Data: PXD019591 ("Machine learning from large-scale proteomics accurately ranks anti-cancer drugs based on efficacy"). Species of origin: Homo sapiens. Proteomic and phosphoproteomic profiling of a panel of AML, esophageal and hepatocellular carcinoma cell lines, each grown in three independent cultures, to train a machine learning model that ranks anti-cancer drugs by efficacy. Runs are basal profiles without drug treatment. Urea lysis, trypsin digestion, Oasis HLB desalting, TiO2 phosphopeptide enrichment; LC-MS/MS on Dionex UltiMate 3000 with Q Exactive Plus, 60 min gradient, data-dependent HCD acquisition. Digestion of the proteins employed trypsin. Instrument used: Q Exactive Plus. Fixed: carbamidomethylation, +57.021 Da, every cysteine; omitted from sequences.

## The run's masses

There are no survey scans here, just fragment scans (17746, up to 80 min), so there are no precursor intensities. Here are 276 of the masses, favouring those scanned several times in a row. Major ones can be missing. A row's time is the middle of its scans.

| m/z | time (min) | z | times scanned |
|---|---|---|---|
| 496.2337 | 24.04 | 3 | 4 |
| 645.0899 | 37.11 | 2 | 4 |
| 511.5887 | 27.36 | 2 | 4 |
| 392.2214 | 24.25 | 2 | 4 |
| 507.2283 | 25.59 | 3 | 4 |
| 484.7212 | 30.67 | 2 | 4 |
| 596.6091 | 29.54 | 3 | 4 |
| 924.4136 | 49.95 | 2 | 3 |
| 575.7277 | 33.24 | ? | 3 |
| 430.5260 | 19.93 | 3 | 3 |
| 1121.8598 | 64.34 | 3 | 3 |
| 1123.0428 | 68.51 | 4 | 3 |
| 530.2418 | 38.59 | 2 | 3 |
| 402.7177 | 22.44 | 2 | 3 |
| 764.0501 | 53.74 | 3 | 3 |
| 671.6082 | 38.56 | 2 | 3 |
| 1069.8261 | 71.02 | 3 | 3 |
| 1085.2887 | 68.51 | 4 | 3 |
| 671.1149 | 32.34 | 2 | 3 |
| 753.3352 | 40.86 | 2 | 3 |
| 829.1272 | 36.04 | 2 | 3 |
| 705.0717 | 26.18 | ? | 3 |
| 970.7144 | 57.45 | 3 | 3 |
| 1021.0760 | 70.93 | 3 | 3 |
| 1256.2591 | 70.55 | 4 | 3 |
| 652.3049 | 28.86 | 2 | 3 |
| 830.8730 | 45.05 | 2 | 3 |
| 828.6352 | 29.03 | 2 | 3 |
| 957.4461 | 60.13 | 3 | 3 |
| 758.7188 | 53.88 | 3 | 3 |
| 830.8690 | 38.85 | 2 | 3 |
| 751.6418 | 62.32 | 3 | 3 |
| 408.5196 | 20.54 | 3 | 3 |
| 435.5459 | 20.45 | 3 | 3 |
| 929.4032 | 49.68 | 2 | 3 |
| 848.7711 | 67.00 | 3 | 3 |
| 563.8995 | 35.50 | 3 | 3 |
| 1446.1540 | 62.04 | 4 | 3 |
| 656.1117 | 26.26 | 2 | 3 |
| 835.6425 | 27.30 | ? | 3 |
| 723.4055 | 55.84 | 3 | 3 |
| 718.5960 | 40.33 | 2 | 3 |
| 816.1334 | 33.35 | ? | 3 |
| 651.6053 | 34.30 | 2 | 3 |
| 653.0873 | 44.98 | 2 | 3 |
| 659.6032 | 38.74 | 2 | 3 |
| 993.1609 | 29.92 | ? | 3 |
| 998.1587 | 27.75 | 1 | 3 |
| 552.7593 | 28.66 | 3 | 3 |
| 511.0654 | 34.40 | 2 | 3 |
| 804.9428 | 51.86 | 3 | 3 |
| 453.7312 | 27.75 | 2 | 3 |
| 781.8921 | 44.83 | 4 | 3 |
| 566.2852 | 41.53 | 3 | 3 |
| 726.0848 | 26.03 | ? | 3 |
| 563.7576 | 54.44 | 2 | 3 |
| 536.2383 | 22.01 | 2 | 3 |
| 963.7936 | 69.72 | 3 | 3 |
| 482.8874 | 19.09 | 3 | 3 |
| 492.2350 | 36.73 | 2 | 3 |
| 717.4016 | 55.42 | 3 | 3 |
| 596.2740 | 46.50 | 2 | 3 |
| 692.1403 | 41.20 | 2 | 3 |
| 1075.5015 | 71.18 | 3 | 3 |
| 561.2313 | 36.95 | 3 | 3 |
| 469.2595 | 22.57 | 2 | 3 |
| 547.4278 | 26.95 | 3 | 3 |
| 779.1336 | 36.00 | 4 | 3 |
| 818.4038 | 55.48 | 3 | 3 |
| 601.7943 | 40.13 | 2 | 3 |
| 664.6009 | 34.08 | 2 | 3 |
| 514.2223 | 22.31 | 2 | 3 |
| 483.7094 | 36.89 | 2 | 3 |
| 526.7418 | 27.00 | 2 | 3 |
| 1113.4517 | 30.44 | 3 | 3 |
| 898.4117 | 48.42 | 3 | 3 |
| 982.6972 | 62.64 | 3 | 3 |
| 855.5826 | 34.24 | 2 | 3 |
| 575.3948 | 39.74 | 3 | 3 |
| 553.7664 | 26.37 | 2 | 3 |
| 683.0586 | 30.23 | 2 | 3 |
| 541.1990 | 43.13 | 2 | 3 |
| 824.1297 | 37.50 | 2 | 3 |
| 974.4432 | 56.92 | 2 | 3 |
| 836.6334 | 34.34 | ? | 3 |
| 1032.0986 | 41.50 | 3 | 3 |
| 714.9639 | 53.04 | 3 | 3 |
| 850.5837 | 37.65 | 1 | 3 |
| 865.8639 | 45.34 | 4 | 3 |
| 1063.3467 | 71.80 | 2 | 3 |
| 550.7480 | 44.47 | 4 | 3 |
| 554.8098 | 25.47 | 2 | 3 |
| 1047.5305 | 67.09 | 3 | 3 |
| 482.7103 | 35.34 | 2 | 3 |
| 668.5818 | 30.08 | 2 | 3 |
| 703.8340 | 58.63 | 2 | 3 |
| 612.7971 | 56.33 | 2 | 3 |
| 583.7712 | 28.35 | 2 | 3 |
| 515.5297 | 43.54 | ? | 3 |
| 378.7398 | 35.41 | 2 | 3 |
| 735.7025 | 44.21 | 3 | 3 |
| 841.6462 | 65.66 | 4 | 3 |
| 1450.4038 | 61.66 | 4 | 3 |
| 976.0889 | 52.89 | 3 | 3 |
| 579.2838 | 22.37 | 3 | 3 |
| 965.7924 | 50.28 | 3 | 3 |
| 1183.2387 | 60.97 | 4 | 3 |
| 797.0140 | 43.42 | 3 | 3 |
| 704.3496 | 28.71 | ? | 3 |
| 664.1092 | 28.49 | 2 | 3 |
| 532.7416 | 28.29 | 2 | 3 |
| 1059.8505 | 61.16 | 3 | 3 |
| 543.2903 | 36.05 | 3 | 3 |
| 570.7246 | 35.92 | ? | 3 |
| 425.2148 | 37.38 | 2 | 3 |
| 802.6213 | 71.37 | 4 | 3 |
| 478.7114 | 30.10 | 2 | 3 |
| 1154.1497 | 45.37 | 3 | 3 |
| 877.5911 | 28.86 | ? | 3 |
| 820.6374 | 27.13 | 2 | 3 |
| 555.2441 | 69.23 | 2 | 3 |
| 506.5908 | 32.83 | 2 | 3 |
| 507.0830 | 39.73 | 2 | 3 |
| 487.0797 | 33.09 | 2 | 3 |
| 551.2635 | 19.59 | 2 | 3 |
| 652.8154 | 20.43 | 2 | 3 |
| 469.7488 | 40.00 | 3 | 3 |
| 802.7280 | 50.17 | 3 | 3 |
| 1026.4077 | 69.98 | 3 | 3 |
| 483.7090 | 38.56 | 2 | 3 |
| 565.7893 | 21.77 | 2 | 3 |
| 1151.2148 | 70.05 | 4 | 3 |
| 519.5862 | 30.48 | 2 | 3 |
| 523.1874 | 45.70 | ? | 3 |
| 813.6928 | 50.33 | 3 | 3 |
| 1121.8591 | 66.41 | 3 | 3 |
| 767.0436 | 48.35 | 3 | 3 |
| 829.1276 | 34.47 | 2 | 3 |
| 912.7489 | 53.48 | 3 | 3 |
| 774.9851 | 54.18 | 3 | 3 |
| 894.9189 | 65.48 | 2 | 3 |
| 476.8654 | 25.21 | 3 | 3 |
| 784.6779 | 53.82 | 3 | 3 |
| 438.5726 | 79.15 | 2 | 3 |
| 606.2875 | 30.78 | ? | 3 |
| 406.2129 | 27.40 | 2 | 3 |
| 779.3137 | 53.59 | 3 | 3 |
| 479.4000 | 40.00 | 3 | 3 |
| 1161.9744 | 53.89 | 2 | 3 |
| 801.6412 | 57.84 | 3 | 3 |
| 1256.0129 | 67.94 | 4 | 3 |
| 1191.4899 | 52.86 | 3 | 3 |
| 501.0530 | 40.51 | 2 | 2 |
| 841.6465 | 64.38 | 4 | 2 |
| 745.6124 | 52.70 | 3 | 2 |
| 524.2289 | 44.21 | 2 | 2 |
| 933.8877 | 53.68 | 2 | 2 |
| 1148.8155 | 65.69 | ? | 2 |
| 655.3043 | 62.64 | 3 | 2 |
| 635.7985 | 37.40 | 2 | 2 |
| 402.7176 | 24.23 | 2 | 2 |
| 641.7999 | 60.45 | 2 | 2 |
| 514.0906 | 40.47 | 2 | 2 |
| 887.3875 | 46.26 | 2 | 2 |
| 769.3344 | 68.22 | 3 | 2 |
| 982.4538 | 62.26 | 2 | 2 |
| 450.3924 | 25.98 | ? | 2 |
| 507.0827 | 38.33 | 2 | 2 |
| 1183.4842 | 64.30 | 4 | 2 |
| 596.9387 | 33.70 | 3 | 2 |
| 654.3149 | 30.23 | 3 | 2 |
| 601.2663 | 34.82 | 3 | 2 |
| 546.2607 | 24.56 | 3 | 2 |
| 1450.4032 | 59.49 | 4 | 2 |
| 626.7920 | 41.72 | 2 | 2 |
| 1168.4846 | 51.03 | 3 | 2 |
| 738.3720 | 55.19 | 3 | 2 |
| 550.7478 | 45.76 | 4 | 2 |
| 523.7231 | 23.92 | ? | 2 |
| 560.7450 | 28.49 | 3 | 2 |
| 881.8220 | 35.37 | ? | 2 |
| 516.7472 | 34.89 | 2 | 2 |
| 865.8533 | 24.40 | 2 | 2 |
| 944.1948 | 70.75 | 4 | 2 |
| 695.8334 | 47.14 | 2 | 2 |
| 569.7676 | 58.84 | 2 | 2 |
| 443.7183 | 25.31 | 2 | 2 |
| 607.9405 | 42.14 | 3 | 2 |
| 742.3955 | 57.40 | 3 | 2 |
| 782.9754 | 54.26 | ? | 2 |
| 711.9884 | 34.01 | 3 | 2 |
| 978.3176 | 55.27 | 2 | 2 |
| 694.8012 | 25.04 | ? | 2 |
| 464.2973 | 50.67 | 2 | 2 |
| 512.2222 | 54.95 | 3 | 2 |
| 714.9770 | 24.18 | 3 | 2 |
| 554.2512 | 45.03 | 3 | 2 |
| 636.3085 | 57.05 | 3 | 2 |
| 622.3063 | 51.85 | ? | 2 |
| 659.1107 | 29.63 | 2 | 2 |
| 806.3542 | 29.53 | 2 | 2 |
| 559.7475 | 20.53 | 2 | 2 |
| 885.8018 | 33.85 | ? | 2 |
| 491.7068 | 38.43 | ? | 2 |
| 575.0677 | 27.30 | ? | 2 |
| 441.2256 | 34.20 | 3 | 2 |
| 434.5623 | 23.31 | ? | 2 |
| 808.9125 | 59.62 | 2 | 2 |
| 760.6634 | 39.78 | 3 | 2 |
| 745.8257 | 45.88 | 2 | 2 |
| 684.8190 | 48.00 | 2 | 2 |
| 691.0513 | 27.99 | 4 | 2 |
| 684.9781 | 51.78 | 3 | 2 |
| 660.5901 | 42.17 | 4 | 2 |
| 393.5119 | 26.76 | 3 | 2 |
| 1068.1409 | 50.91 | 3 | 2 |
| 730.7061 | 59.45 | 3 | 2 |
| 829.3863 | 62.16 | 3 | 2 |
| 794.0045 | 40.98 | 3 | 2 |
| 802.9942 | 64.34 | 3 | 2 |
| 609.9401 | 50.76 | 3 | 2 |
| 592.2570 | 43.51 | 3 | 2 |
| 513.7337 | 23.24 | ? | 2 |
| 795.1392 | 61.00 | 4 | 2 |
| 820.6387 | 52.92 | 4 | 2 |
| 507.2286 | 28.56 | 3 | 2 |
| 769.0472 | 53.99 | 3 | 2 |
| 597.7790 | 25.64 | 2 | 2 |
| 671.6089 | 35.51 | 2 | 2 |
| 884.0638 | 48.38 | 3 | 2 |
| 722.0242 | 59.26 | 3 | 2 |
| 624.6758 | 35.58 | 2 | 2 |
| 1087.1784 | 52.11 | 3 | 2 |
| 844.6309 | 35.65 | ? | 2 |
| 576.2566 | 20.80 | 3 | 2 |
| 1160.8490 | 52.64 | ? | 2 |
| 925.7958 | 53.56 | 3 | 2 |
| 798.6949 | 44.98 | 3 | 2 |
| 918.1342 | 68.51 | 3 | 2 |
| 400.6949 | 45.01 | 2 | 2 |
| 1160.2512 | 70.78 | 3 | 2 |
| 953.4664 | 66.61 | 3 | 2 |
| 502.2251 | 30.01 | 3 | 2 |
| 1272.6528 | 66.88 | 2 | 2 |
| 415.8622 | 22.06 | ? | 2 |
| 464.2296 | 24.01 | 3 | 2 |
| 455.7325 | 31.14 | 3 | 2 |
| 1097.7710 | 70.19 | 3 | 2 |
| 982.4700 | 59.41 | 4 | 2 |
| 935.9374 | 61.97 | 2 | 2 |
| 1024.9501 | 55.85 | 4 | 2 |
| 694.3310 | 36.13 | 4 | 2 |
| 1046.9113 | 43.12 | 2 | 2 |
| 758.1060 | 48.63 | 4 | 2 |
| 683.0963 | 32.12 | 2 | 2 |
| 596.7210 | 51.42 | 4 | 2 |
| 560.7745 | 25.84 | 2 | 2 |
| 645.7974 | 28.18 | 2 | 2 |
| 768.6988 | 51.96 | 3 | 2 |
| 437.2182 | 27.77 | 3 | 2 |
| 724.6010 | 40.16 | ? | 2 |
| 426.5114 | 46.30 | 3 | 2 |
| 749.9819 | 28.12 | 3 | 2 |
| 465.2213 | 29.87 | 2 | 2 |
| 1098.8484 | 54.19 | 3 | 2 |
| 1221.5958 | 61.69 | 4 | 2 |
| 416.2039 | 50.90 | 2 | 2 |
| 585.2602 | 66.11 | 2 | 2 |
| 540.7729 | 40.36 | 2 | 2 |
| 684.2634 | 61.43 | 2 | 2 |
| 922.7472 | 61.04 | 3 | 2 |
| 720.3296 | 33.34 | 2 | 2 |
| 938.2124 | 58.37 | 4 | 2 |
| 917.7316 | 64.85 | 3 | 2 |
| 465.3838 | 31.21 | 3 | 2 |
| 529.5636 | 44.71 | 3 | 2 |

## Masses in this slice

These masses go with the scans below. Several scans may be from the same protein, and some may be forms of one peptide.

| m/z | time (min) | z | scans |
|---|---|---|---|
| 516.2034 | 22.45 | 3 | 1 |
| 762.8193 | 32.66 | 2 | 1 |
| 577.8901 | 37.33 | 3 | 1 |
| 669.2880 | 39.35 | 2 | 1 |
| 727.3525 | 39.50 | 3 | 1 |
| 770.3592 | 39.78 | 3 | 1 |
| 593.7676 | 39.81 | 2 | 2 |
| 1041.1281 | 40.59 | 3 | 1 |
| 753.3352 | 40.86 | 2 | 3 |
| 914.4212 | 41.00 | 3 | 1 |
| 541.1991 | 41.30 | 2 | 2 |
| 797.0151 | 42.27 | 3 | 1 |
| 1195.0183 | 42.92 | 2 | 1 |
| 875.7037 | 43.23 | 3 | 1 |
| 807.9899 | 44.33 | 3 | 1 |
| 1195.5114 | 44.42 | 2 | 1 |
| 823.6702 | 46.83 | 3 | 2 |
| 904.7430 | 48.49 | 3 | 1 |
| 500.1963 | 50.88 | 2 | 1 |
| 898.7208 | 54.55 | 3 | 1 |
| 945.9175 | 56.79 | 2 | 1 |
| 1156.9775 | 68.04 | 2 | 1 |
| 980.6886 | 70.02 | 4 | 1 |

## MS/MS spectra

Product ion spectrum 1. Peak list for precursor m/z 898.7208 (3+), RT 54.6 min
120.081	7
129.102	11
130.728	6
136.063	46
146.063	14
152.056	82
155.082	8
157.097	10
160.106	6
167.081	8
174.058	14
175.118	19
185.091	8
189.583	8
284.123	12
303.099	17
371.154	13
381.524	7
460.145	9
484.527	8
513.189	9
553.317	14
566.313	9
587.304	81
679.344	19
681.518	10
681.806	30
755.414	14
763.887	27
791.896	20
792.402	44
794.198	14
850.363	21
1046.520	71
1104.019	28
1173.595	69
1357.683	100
Potential peptides:
- (ac)-MESPGESGAGS(ph)PGAPSPSSFTTGHLAR (70%)
- (ac)-MESPGES(ph)GAGSPGAPSPSSFTTGHLAR (15%)
- something else (15%)
Localization is not certain.
From: Ras and Rab interactor 1 (RIN1, Q13671)
Matched peaks for the first candidate:
| m/z | ion |
|---|---|
| 120.081 | immonium F |
| 146.063 | a1+ |
| 155.082 | internal-PG |
| 157.097 | internal-SP-CO |
| 167.081 | internal-SP-H2O |
| 174.058 | b1+ |
| 175.118 | y1+ |
| 185.091 | internal-SP |
| 284.123 | internal-PGE |
| 303.099 | b2+ |
| 371.154 | internal-ESPG |
| 553.317 | y5+ |
| 587.304 | y11++ |
| 679.344 | y13++ |
| 755.414 | y7+ |
| 791.896 | y16++ |
| 1104.019 | y24-H3PO4++ |
| 1173.595 | y11+ |
| 1357.683 | y13+ |

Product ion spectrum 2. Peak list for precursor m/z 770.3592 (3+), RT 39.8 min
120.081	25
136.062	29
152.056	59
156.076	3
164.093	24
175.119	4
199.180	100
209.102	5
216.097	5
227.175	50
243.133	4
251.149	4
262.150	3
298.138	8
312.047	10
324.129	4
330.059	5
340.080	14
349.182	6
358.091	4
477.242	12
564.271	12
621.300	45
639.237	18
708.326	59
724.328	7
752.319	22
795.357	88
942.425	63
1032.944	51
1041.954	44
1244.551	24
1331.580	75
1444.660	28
Potential peptides:
- LLEGEDAHLSSSQFSSGSQSSR (99%)
From: Keratin, type I cytoskeletal 14 (KRT14, P02533) (or a close relative), a common contaminant
Matched peaks:
| m/z | ion |
|---|---|
| 120.081 | immonium F |
| 175.119 | y1+ |
| 199.180 | a2+ |
| 209.102 | internal-AH |
| 216.097 | internal-SQ |
| 227.175 | b2+ |
| 243.133 | internal-LE |
| 251.149 | internal-HL |
| 262.150 | y2+ |
| 324.129 | internal-DAH |
| 349.182 | y3+ |
| 477.242 | y4+ |
| 564.271 | y5+ |
| 621.300 | y6+ |
| 708.326 | y7+ |
| 795.357 | y8+ |
| 942.425 | y9+ |
| 1032.944 | y20-H2O++ |
| 1041.954 | y20++ |
| 1244.551 | y12+ |
| 1331.580 | y13+ |
| 1444.660 | y14+ |

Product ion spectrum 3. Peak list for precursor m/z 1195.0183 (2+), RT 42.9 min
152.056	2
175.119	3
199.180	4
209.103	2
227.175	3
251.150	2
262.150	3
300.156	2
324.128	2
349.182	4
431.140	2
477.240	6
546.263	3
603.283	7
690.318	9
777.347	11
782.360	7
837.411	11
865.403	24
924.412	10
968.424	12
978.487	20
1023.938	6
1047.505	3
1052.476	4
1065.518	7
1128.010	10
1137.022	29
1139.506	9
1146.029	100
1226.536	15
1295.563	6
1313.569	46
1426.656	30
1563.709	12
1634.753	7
Against scan 2, this peptide measures about 79.97 Da heavier. The peaks in common include that scan's b2+, y1+, y2+, y3+ and y4+.
Potential peptides:
- LLEGEDAHLSSSQFSSGS(ph)QSSR (95%)
From: Keratin, type I cytoskeletal 14 (KRT14, P02533) (or a close relative), a common contaminant
Matched peaks:
| m/z | ion |
|---|---|
| 175.119 | y1+ |
| 199.180 | a2+ |
| 209.103 | internal-AH |
| 227.175 | b2+ |
| 251.150 | internal-HL |
| 262.150 | y2+ |
| 300.156 | internal-LEG |
| 324.128 | internal-DAH |
| 349.182 | y3+ |
| 431.140 | internal-EGED |
| 477.240 | y4+ |
| 546.263 | y5-H3PO4+ |
| 603.283 | y6-H3PO4+ |
| 690.318 | y7-H3PO4+ |
| 777.347 | y8-H3PO4+ |
| 782.360 | y15-H3PO4++ |
| 837.411 | a8+ |
| 865.403 | b8+ |
| 924.412 | y9-H3PO4+ |
| 968.424 | y19-H3PO4++ |
| 978.487 | b9+ |
| 1047.505 | b10-H2O+ |
| 1052.476 | y10-H3PO4+ |
| 1065.518 | b10+ |
| 1139.506 | y11-H3PO4+ |
| 1146.029 | p-H3PO4++ |
| 1226.536 | y12-H3PO4+ |
| 1313.569 | y13-H3PO4+ |
| 1426.656 | y14-H3PO4+ |
| 1563.709 | y15-H3PO4+ |
| 1634.753 | y16-H3PO4+ |

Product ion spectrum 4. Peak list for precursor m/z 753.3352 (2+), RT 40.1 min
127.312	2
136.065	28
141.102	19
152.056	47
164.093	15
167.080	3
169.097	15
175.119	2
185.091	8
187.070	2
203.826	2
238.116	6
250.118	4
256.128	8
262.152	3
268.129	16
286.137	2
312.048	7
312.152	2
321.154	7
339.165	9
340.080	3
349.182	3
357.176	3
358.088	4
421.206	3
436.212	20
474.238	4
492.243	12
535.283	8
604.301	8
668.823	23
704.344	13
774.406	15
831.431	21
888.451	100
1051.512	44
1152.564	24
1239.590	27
Potential peptides:
- APSTYGGGLS(ph)VSSSR (99%)
From: Keratin, type I cytoskeletal 14 (KRT14, P02533) (or a close relative), a common contaminant
Matched peaks:
| m/z | ion |
|---|---|
| 141.102 | a2+ |
| 167.080 | internal-PS-H2O |
| 169.097 | b2+ |
| 175.119 | y1+ |
| 185.091 | internal-PS |
| 238.116 | b3-H2O+ |
| 256.128 | b3+ |
| 262.152 | y2+ |
| 268.129 | internal-PST-H2O |
| 286.137 | internal-PST |
| 339.165 | b4-H2O+ |
| 349.182 | y3+ |
| 357.176 | b4+ |
| 436.212 | y4+ |
| 535.283 | y5+ |
| 604.301 | y6-H3PO4+ |
| 668.823 | y14-H3PO4++ |
| 704.344 | p-H3PO4++ |
| 774.406 | y8-H3PO4+ |
| 831.431 | y9-H3PO4+ |
| 888.451 | y10-H3PO4+ |
| 1051.512 | y11-H3PO4+ |
| 1152.564 | y12-H3PO4+ |
| 1239.590 | y13-H3PO4+ |

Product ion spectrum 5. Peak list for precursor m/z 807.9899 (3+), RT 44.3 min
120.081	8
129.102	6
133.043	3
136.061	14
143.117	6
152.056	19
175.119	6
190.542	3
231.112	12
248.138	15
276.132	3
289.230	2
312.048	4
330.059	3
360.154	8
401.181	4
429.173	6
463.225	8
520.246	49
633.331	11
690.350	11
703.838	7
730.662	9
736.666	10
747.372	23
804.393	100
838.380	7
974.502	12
Potential peptides:
- QFTSS(ph)S(ph)SMKGSCGIGGGIGGGSSR (15%)
- QFTS(ph)SS(ph)SMKGSCGIGGGIGGGSSR (10%)
- QFTS(ph)S(ph)SSMKGSCGIGGGIGGGSSR (10%)
- QFTSSS(ph)S(ph)MKGSCGIGGGIGGGSSR (10%)
- something else (55%)
Localization is not certain.
From: Keratin, type I cytoskeletal 14 (KRT14, P02533) (or a close relative), a common contaminant, if the peptide is right
Matched peaks for the first candidate:
| m/z | ion |
|---|---|
| 120.081 | immonium F |
| 133.043 | immonium C(cam) |
| 175.119 | y1+ |
| 248.138 | a2+ |
| 276.132 | b2+ |
| 360.154 | b3-NH3+ |
| 463.225 | y5+ |
| 520.246 | y6+ |
| 633.331 | y7+ |
| 690.350 | y8+ |
| 703.838 | y16++ |
| 747.372 | y9+ |
| 804.393 | y10+ |
| 974.502 | y12+ |

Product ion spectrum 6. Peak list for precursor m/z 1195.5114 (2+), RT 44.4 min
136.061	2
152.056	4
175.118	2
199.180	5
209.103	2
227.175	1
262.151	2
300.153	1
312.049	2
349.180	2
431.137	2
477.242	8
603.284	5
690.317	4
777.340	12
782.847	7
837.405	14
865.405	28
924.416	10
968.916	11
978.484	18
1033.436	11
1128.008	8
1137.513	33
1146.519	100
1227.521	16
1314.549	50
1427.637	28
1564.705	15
Compared with scan 3, this peptide measures about 0.99 Da heavier. Recurring here: that scan's b2+, b8+, b9+, y1+, y2+, y3+ and y4+.
Potential peptides:
- LLEGEDAHLS(ph)SSQ(deam)FSSGSQSSR (90%)
From: Keratin, type I cytoskeletal 14 (KRT14, P02533) (or a close relative), a common contaminant
Matched peaks:
| m/z | ion |
|---|---|
| 175.118 | y1+ |
| 199.180 | a2+ |
| 209.103 | internal-AH |
| 227.175 | b2+ |
| 262.151 | y2+ |
| 300.153 | internal-LEG |
| 349.180 | y3+ |
| 431.137 | internal-EGED |
| 477.242 | y4+ |
| 603.284 | y6-H2O+ |
| 690.317 | y7-H2O+ |
| 777.340 | y8-H2O+ |
| 782.847 | y15-H3PO4++ |
| 837.405 | a8+ |
| 865.405 | b8+ |
| 924.416 | y9-H2O+ |
| 968.916 | y19-H3PO4++ |
| 978.484 | b9+ |
| 1033.436 | y20-H3PO4++ |
| 1146.519 | p-H3PO4++ |
| 1227.521 | y12-H2O+ |
| 1314.549 | y13-H3PO4+ |
| 1427.637 | y14-H3PO4+ |
| 1564.705 | y15-H3PO4+ |

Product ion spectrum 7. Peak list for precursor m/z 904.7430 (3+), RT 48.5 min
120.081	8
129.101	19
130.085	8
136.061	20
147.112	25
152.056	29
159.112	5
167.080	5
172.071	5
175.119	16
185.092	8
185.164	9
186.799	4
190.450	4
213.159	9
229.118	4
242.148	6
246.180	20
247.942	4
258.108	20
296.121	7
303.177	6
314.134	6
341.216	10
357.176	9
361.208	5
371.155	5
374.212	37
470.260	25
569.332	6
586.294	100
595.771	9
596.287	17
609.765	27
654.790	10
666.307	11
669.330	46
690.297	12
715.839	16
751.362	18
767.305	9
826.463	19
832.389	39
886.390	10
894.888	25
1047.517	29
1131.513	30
Potential peptides:
- VIQEVSGLPSEGASEGNQYT(ph)PDAQR (99%)
From: Actin filament-associated protein 1-like 2 (AFAP1L2, Q8N4X5)
Matched peaks:
| m/z | ion |
|---|---|
| 167.080 | internal-PS-H2O |
| 172.071 | internal-GN |
| 175.119 | y1+ |
| 185.092 | internal-PS |
| 185.164 | a2+ |
| 213.159 | b2+ |
| 229.118 | internal-EV |
| 242.148 | internal-IQ |
| 258.108 | internal-QE |
| 296.121 | internal-PSE-H2O |
| 303.177 | y2+ |
| 314.134 | internal-PSE |
| 341.216 | b3+ |
| 357.176 | internal-QEV |
| 371.155 | internal-PSEG |
| 374.212 | y3+ |
| 470.260 | b4+ |
| 569.332 | b5+ |
| 586.294 | y5+ |
| 669.330 | y6-H3PO4+ |
| 767.305 | y6+ |
| 826.463 | b8+ |
| 832.389 | y7-H3PO4+ |
| 894.888 | y17-H3PO4++ |
| 1131.513 | y10-H3PO4+ |

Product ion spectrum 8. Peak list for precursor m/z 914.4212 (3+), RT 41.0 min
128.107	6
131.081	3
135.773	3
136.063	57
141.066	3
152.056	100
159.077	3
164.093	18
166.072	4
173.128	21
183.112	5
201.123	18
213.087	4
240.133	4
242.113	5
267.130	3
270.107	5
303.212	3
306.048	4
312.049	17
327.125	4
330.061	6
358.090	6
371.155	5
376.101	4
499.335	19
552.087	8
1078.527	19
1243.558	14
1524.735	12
Potential peptides:
- VTGTEGSSSTLVDYTSTSSTGGS(ph)PVRK (35%)
- VTGTEGSSSTLVDYTSTSS(ph)TGGSPVRK (5%)
- something else (60%)
Localization is not certain.
From: E3 ubiquitin-protein ligase RBBP6 (RBBP6, Q7Z6E9), if the peptide is right
Matched peaks for the first candidate:
| m/z | ion |
|---|---|
| 173.128 | a2+ |
| 183.112 | b2-H2O+ |
| 201.123 | b2+ |
| 240.133 | b3-H2O+ |
| 303.212 | y2+ |
| 499.335 | y4+ |
| 1078.527 | y22-H3PO4++ |
| 1243.558 | y12+ |
| 1524.735 | y15-H3PO4+ |

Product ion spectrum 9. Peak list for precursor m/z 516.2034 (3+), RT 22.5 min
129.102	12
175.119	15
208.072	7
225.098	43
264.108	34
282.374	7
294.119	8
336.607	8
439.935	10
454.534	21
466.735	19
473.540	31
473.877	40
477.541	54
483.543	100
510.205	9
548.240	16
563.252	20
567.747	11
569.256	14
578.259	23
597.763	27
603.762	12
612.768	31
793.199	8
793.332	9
Potential peptides: no confident match

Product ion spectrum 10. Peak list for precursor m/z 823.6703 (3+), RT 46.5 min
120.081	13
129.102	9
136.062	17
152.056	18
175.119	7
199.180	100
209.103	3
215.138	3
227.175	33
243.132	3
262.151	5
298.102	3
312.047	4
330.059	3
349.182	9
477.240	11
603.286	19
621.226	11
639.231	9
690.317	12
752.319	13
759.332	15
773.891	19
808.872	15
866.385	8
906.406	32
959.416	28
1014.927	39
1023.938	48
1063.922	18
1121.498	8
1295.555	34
Potential peptides:
- LLEGEDAHLSSSQFS(ph)SGS(ph)QSSR (20%)
- LLEGEDAHLS(ph)SSQFSSGS(ph)QSSR (20%)
- LLEGEDAHLSSS(ph)QFSSGS(ph)QSSR (20%)
- LLEGEDAHLSS(ph)SQFSSGS(ph)QSSR (15%)
- something else (25%)
Localization is not certain.
From: Keratin, type I cytoskeletal 14 (KRT14, P02533) (or a close relative), a common contaminant, if the peptide is right
Matched peaks for the first candidate:
| m/z | ion |
|---|---|
| 120.081 | immonium F |
| 175.119 | y1+ |
| 199.180 | a2+ |
| 227.175 | b2+ |
| 262.151 | y2+ |
| 349.182 | y3+ |
| 477.240 | y4+ |
| 603.286 | y6-H3PO4+ |
| 690.317 | y7-H3PO4+ |

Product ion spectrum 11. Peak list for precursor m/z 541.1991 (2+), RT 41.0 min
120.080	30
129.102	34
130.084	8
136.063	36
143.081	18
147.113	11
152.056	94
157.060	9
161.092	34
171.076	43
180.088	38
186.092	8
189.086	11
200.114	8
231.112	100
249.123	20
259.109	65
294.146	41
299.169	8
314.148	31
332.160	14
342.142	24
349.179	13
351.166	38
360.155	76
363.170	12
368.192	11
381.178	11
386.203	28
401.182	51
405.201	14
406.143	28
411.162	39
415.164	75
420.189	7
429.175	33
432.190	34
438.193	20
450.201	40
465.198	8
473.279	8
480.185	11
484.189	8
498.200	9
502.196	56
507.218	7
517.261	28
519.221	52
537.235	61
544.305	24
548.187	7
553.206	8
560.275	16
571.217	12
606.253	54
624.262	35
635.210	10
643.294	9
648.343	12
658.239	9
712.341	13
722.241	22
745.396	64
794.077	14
Potential peptides:
- (pyro)-QFTSSSS(ph)M(ox)K (65%)
- (pyro)-QFTSSS(ph)SM(ox)K (30%)
Localization is not certain.
From: Keratin, type I cytoskeletal 14 (KRT14, P02533) (or a close relative), a common contaminant
Matched peaks for the first candidate:
| m/z | ion |
|---|---|
| 120.080 | immonium F |
| 129.102 | y1-H2O+ |
| 130.084 | y1-NH3+ |
| 147.113 | y1+ |
| 231.112 | a2+ |
| 259.109 | b2+ |
| 294.146 | y2+ |
| 332.160 | a3+ |
| 342.142 | b3-H2O+ |
| 360.155 | b3+ |
| 363.170 | y3-H3PO4+ |
| 429.175 | b4-H2O+ |
| 450.201 | y4-H3PO4+ |
| 537.235 | y5-H3PO4+ |
| 624.262 | y6-H3PO4+ |
| 635.210 | y5+ |
| 658.239 | y6-CH4SO+ |
| 722.241 | y6+ |

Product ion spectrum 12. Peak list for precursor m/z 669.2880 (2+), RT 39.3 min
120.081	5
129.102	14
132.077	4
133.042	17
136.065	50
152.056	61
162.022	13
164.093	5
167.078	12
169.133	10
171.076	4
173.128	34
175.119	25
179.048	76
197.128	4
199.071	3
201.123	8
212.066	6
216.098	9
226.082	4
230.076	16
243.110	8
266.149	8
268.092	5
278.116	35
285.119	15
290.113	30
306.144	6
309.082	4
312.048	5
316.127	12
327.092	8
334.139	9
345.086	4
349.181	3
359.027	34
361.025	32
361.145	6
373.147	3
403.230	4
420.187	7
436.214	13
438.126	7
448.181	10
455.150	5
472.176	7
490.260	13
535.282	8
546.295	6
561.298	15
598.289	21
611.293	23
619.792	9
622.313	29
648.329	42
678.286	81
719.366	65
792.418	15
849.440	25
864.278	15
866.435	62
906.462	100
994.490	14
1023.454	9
Compared with scan 4, this peptide measures about 168.09 Da lighter. The peaks in common include scan 4's y1+, y3+, y4+ and y5+.
Potential peptides:
- S(ph)TYGGGLSVSSSR (75%)
- ST(ph)YGGGLSVSSSR (25%)
Localization is not certain.
From: Keratin, type I cytoskeletal 14 (KRT14, P02533) (or a close relative), a common contaminant
Matched peaks for the first candidate:
| m/z | ion |
|---|---|
| 171.076 | b2-H3PO4+ |
| 175.119 | y1+ |
| 334.139 | b3-H3PO4+ |
| 349.181 | y3+ |
| 436.214 | y4+ |
| 448.181 | b5-H3PO4+ |
| 535.282 | y5+ |
| 622.313 | y6+ |
| 792.418 | y8+ |
| 849.440 | y9+ |
| 906.462 | y10+ |

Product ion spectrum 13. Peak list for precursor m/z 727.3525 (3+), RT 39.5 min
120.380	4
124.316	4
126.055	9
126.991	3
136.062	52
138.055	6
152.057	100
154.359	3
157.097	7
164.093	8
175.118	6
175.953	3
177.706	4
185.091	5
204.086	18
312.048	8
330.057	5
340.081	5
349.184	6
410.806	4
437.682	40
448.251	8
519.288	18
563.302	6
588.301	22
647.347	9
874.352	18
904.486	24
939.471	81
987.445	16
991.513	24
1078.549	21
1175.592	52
Potential peptides:
- HRSS(ph)ISGSLPSSGSLQAVSSR (35%)
- HRS(ph)SISGSLPSSGSLQAVSSR (35%)
- HRSSIS(ph)GSLPSSGSLQAVSSR (25%)
Localization is not certain.
From: Rab11 family-interacting protein 5 (RAB11FIP5, Q9BXF6)
Matched peaks for the first candidate:
| m/z | ion |
|---|---|
| 157.097 | internal-PS-CO |
| 175.118 | y1+ |
| 185.091 | internal-PS |
| 349.184 | y3+ |
| 437.682 | b8-H2O++ |
| 448.251 | y4+ |
| 519.288 | y5+ |
| 563.302 | b5-H3PO4+ |
| 588.301 | y12++ |
| 647.347 | y6+ |
| 874.352 | b8-H2O+ |
| 904.486 | y9+ |
| 987.445 | b9-H2O+ |
| 991.513 | y10+ |
| 1078.549 | y11+ |
| 1175.592 | y12+ |

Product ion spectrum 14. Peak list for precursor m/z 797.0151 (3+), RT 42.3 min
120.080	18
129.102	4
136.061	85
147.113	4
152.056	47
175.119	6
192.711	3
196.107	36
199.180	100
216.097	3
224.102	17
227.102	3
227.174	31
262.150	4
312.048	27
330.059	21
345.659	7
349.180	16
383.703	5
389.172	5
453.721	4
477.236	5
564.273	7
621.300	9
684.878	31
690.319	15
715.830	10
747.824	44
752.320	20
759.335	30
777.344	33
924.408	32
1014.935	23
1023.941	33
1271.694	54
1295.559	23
The same neutral mass as scan 3, at another charge. A modification may sit on another residue here, which would move the fragments between the two sites. Shared peaks include that scan's b2+, y1+, y2+, y3+ and y4+.
Potential peptides:
- LLEGEDAHLSSSQFSS(ph)GSQSSR (80%)
- LLEGEDAHLSSSQFS(ph)SGSQSSR (10%)
Localization is not certain.
From: Keratin, type I cytoskeletal 14 (KRT14, P02533) (or a close relative), a common contaminant
Matched peaks for the first candidate:
| m/z | ion |
|---|---|
| 120.080 | immonium F |
| 175.119 | y1+ |
| 199.180 | a2+ |
| 227.174 | b2+ |
| 262.150 | y2+ |
| 345.659 | y7-H3PO4++ |
| 349.180 | y3+ |
| 389.172 | y8-H3PO4++ |
| 477.236 | y4+ |
| 564.273 | y5+ |
| 621.300 | y6+ |
| 690.319 | y7-H3PO4+ |
| 777.344 | y8-H3PO4+ |
| 924.408 | y9-H3PO4+ |

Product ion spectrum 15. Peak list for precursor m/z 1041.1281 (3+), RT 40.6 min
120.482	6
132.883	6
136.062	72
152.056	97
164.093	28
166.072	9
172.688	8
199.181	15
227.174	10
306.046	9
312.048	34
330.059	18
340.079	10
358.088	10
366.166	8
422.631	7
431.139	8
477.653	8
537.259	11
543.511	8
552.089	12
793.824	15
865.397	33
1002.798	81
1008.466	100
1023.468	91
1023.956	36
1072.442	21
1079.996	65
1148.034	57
Potential peptides:
- LLEGEDAHLS(ph)SSQFSSGSQSSRDVTSSSR (5%)
- LLEGEDAHLSSSQFSSGSQS(ph)SRDVTSSSR (5%)
- LLEGEDAHLSSSQFSSGSQSS(ph)RDVTSSSR (5%)
- LLEGEDAHLSSSQFSSGS(ph)QSSRDVTSSSR (5%)
- something else (80%)
Localization is not certain.
From: Keratin, type I cytoskeletal 14 (KRT14, P02533) (or a close relative), a common contaminant, if the peptide is right
Matched peaks for the first candidate:
| m/z | ion |
|---|---|
| 199.181 | a2+ |
| 227.174 | b2+ |
| 431.139 | internal-EGED |
| 537.259 | y5+ |
| 865.397 | b8+ |
| 1008.466 | p-H3PO4+++ |
| 1023.468 | y20-H3PO4++ |
| 1072.442 | y20++ |
| 1079.996 | y21-H3PO4++ |

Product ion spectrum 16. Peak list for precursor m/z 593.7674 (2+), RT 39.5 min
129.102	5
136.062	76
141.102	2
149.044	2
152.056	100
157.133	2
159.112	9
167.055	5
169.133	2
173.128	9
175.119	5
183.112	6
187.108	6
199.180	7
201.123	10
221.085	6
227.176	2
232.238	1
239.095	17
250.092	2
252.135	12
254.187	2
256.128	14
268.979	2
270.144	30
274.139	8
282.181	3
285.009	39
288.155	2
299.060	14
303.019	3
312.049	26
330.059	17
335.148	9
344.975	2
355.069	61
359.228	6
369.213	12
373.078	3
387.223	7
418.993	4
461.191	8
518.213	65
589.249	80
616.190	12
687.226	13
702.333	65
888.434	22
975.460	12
Potential peptides:
- ISSVLAGGS(ph)CR (99%)
From: Keratin, type I cytoskeletal 14 (KRT14, P02533) (or a close relative), a common contaminant
Matched peaks:
| m/z | ion |
|---|---|
| 159.112 | internal-SV-CO |
| 173.128 | a2+ |
| 175.119 | y1+ |
| 183.112 | b2-H2O+ |
| 187.108 | internal-SV |
| 201.123 | b2+ |
| 256.128 | internal-SSV-H2O |
| 270.144 | b3-H2O+ |
| 274.139 | internal-SSV |
| 288.155 | b3+ |
| 335.148 | y2+ |
| 359.228 | a4+ |
| 369.213 | b4-H2O+ |
| 387.223 | b4+ |
| 461.191 | y4-H3PO4+ |
| 518.213 | y5-H3PO4+ |
| 589.249 | y6-H3PO4+ |
| 616.190 | y5+ |
| 687.226 | y6+ |
| 702.333 | y7-H3PO4+ |
| 888.434 | y9-H3PO4+ |
| 975.460 | y10-H3PO4+ |

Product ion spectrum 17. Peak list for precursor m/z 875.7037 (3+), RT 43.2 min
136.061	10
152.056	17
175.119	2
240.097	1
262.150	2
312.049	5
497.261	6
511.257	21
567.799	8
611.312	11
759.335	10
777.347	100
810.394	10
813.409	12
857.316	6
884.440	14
Potential peptides:
- RLLEGEDAHLSSS(ph)QFSSGS(ph)QSSR (10%)
- RLLEGEDAHLSSS(ph)QFSS(ph)GSQSSR (10%)
- RLLEGEDAHLSSS(ph)QFSSGSQS(ph)SR (5%)
- RLLEGEDAHLSS(ph)SQFSSGS(ph)QSSR (5%)
- something else (70%)
Localization is not certain.
From: Keratin, type I cytoskeletal 14 (KRT14, P02533) (or a close relative), a common contaminant, if the peptide is right
Matched peaks for the first candidate:
| m/z | ion |
|---|---|
| 175.119 | y1+ |
| 262.150 | y2+ |
| 511.257 | b9++ |
| 567.799 | b10++ |
| 611.312 | b11++ |
| 777.347 | y8-H3PO4+ |
| 813.409 | b7+ |
| 857.316 | y8-H2O+ |
| 884.440 | b8+ |

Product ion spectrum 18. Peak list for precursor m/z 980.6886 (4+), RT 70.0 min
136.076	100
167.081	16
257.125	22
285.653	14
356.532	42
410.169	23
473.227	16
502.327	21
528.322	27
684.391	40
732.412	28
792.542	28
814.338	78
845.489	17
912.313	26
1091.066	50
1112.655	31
Potential peptides:
- TFQQIQEEEDDDYPGSYS(ph)PQDPSAGPLLTEELIK (40%)
- TFQQIQEEEDDDYPGS(ph)YSPQDPSAGPLLTEELIK (10%)
- TFQQIQEEEDDDYPGSY(ph)SPQDPSAGPLLTEELIK (5%)
- something else (45%)
Localization is not certain.
From: Regulation of nuclear pre-mRNA domain-containing protein 1B (RPRD1B, Q9NQG5), if the peptide is right
Matched peaks for the first candidate:
| m/z | ion |
|---|---|
| 136.076 | immonium Y |
| 257.125 | internal-QQ |
| 502.327 | y4+ |
| 528.322 | y9++ |
| 684.391 | y13++ |
| 732.412 | y6+ |
| 845.489 | y7+ |
| 1091.066 | y21-H3PO4++ |
| 1112.655 | y10+ |

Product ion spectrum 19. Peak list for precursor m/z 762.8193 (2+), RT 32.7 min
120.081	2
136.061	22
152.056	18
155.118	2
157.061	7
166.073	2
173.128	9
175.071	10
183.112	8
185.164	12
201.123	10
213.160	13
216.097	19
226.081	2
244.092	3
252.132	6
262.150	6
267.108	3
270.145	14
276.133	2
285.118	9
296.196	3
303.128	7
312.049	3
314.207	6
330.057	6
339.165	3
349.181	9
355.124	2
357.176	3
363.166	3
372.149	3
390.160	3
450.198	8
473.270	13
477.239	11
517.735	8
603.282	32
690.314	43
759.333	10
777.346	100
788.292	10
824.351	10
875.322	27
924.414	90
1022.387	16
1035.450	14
Compared with scan 3, the neutral mass is about 864.40 Da lighter. Shared peaks include scan 3's y2+, y3+ and y4+. Shifted by that mass: that scan's b10+ to 201.123 (b2+ here).
Potential peptides:
- LSSSQFSSGS(ph)QSSR (95%)
From: Keratin, type I cytoskeletal 14 (KRT14, P02533) (or a close relative), a common contaminant
Matched peaks:
| m/z | ion |
|---|---|
| 120.081 | immonium F |
| 157.061 | internal-SS-H2O |
| 173.128 | a2+ |
| 175.071 | internal-SS |
| 183.112 | b2-H2O+ |
| 201.123 | b2+ |
| 216.097 | internal-SQ |
| 262.150 | y2+ |
| 270.145 | b3-H2O+ |
| 276.133 | internal-QF |
| 285.118 | internal-SSQ-H2O |
| 303.128 | internal-SSQ |
| 349.181 | y3+ |
| 357.176 | b4-H2O+ |
| 363.166 | internal-SQF |
| 390.160 | internal-SSSQ |
| 450.198 | internal-SSQF |
| 477.239 | y4+ |
| 603.282 | y6-H3PO4+ |
| 690.314 | y7-H3PO4+ |
| 777.346 | y8-H3PO4+ |
| 788.292 | y7+ |
| 875.322 | y8+ |
| 924.414 | y9-H3PO4+ |
| 1022.387 | y9+ |

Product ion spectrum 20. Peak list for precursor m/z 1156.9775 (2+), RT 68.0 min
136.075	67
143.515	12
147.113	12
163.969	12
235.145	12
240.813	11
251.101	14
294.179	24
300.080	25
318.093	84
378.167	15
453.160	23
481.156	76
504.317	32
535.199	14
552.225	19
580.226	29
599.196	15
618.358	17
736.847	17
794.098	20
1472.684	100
Potential peptides:
- DSDYVYPSLES(ph)DEDNPIFK (60%)
- DSDYVYPS(ph)LESDEDNPIFK (30%)
Localization is not certain.
From: Lysine-specific demethylase PHF2 (PHF2, O75151)
Matched peaks for the first candidate:
| m/z | ion |
|---|---|
| 136.075 | immonium Y |
| 147.113 | y1+ |
| 294.179 | y2+ |
| 300.080 | b3-H2O+ |
| 318.093 | b3+ |
| 378.167 | internal-DYV |
| 453.160 | a4+ |
| 481.156 | b4+ |
| 504.317 | y4+ |
| 580.226 | b5+ |
| 618.358 | y5+ |
| 736.847 | y13-H3PO4++ |
| 1472.684 | y13-H3PO4+ |

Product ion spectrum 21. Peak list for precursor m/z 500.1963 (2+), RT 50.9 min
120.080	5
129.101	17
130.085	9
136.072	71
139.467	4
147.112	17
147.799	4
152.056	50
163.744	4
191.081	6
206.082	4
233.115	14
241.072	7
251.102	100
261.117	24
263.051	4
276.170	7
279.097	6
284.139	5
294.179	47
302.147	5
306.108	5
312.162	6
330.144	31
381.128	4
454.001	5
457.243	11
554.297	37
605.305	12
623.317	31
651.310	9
Potential peptides:
- DYS(ph)PYFK (99%)
From: Keratin, type I cytoskeletal 14 (KRT14, P02533) (or a close relative), a common contaminant
Matched peaks:
| m/z | ion |
|---|---|
| 120.080 | immonium F |
| 129.101 | y1-H2O+ |
| 130.085 | y1-NH3+ |
| 147.112 | y1+ |
| 251.102 | a2+ |
| 276.170 | y2-H2O+ |
| 279.097 | b2+ |
| 294.179 | y2+ |
| 312.162 | y5-H3PO4++ |
| 457.243 | y3+ |
| 554.297 | y4+ |
| 623.317 | y5-H3PO4+ |

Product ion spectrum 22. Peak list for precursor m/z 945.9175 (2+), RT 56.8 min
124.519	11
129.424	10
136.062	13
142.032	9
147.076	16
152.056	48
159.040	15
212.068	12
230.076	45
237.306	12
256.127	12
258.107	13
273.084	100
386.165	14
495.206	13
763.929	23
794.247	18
Potential peptides:
- (carb)-DNLPPGCYNTQALEQQ (40%)
- something else (60%)
From: Laminin subunit gamma-2 (LAMC2, Q13753), if the peptide is right
Matched peaks:
| m/z | ion |
|---|---|
| 147.076 | y1+ |
| 159.040 | b1+ |
| 258.107 | y2-NH3+ |
| 273.084 | b2+ |
| 386.165 | b3+ |

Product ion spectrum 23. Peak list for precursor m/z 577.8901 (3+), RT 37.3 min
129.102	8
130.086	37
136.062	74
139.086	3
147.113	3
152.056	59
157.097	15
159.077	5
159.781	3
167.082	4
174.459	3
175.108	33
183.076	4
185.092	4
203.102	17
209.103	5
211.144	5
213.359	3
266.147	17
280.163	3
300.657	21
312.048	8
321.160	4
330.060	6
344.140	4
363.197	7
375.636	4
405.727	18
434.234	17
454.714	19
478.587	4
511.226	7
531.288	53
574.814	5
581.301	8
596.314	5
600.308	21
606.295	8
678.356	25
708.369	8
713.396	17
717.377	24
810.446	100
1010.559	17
Potential peptides: unknown

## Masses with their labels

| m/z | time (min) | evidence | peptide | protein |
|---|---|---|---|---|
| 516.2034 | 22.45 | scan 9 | unlabelled | - |
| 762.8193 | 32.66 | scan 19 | LSSSQFSSGS(ph)QSSR | KRT14 (or a close relative), a contaminant |
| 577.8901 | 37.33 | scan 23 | unlabelled | - |
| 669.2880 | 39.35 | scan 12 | S(ph)TYGGGLSVSSSR (site uncertain) | KRT14 (or a close relative), a contaminant |
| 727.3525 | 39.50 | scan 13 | HRSS(ph)ISGSLPSSGSLQAVSSR (site uncertain) | RAB11FIP5 |
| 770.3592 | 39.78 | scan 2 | LLEGEDAHLSSSQFSSGSQSSR | KRT14 (or a close relative), a contaminant |
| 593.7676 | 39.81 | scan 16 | ISSVLAGGS(ph)CR | KRT14 (or a close relative), a contaminant |
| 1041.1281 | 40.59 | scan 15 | LLEGEDAHLS(ph)SSQFSSGSQSSRDVTSSSR (only a guess) | KRT14 (or a close relative), a contaminant, if the peptide is right |
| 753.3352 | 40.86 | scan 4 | APSTYGGGLS(ph)VSSSR | KRT14 (or a close relative), a contaminant |
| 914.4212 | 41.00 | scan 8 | VTGTEGSSSTLVDYTSTSSTGGS(ph)PVRK (only a guess) | RBBP6, if the peptide is right |
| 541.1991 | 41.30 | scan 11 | (pyro)-QFTSSSS(ph)M(ox)K (site uncertain) | KRT14 (or a close relative), a contaminant |
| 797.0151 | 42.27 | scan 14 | LLEGEDAHLSSSQFSS(ph)GSQSSR (site uncertain) | KRT14 (or a close relative), a contaminant |
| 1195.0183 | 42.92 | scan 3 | LLEGEDAHLSSSQFSSGS(ph)QSSR | KRT14 (or a close relative), a contaminant |
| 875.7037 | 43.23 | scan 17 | RLLEGEDAHLSSS(ph)QFSSGS(ph)QSSR (only a guess) | KRT14 (or a close relative), a contaminant, if the peptide is right |
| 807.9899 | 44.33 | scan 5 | QFTSS(ph)S(ph)SMKGSCGIGGGIGGGSSR (only a guess) | KRT14 (or a close relative), a contaminant, if the peptide is right |
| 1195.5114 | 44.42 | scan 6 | LLEGEDAHLS(ph)SSQ(deam)FSSGSQSSR | KRT14 (or a close relative), a contaminant |
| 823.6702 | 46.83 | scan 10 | LLEGEDAHLSSSQFS(ph)SGS(ph)QSSR (only a guess) | KRT14 (or a close relative), a contaminant, if the peptide is right |
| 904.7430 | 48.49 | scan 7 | VIQEVSGLPSEGASEGNQYT(ph)PDAQR | AFAP1L2 |
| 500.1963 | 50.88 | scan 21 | DYS(ph)PYFK | KRT14 (or a close relative), a contaminant |
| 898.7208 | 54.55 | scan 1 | (ac)-MESPGESGAGS(ph)PGAPSPSSFTTGHLAR (site uncertain) | RIN1 |
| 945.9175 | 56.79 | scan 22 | (carb)-DNLPPGCYNTQALEQQ (only a guess) | LAMC2, if the peptide is right |
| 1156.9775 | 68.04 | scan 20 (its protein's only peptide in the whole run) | DSDYVYPSLES(ph)DEDNPIFK (site uncertain) | PHF2 (rests on one peptide) |
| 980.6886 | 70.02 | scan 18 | TFQQIQEEEDDDYPGSYS(ph)PQDPSAGPLLTEELIK (only a guess) | RPRD1B, if the peptide is right |

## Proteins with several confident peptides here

- Scans 2, 3, 4, 6, 11, 12, 14, 16, 19 and 21: 7 peptides of Keratin, type I cytoskeletal 14 (KRT14, P02533), a common contaminant. These scans cover residues 7-15, 31-56, 161-167 and 418-439 of its 472 residues. 3 of the peptides could also come from a close relative. Scans 5, 10, 15 and 17 may belong here too.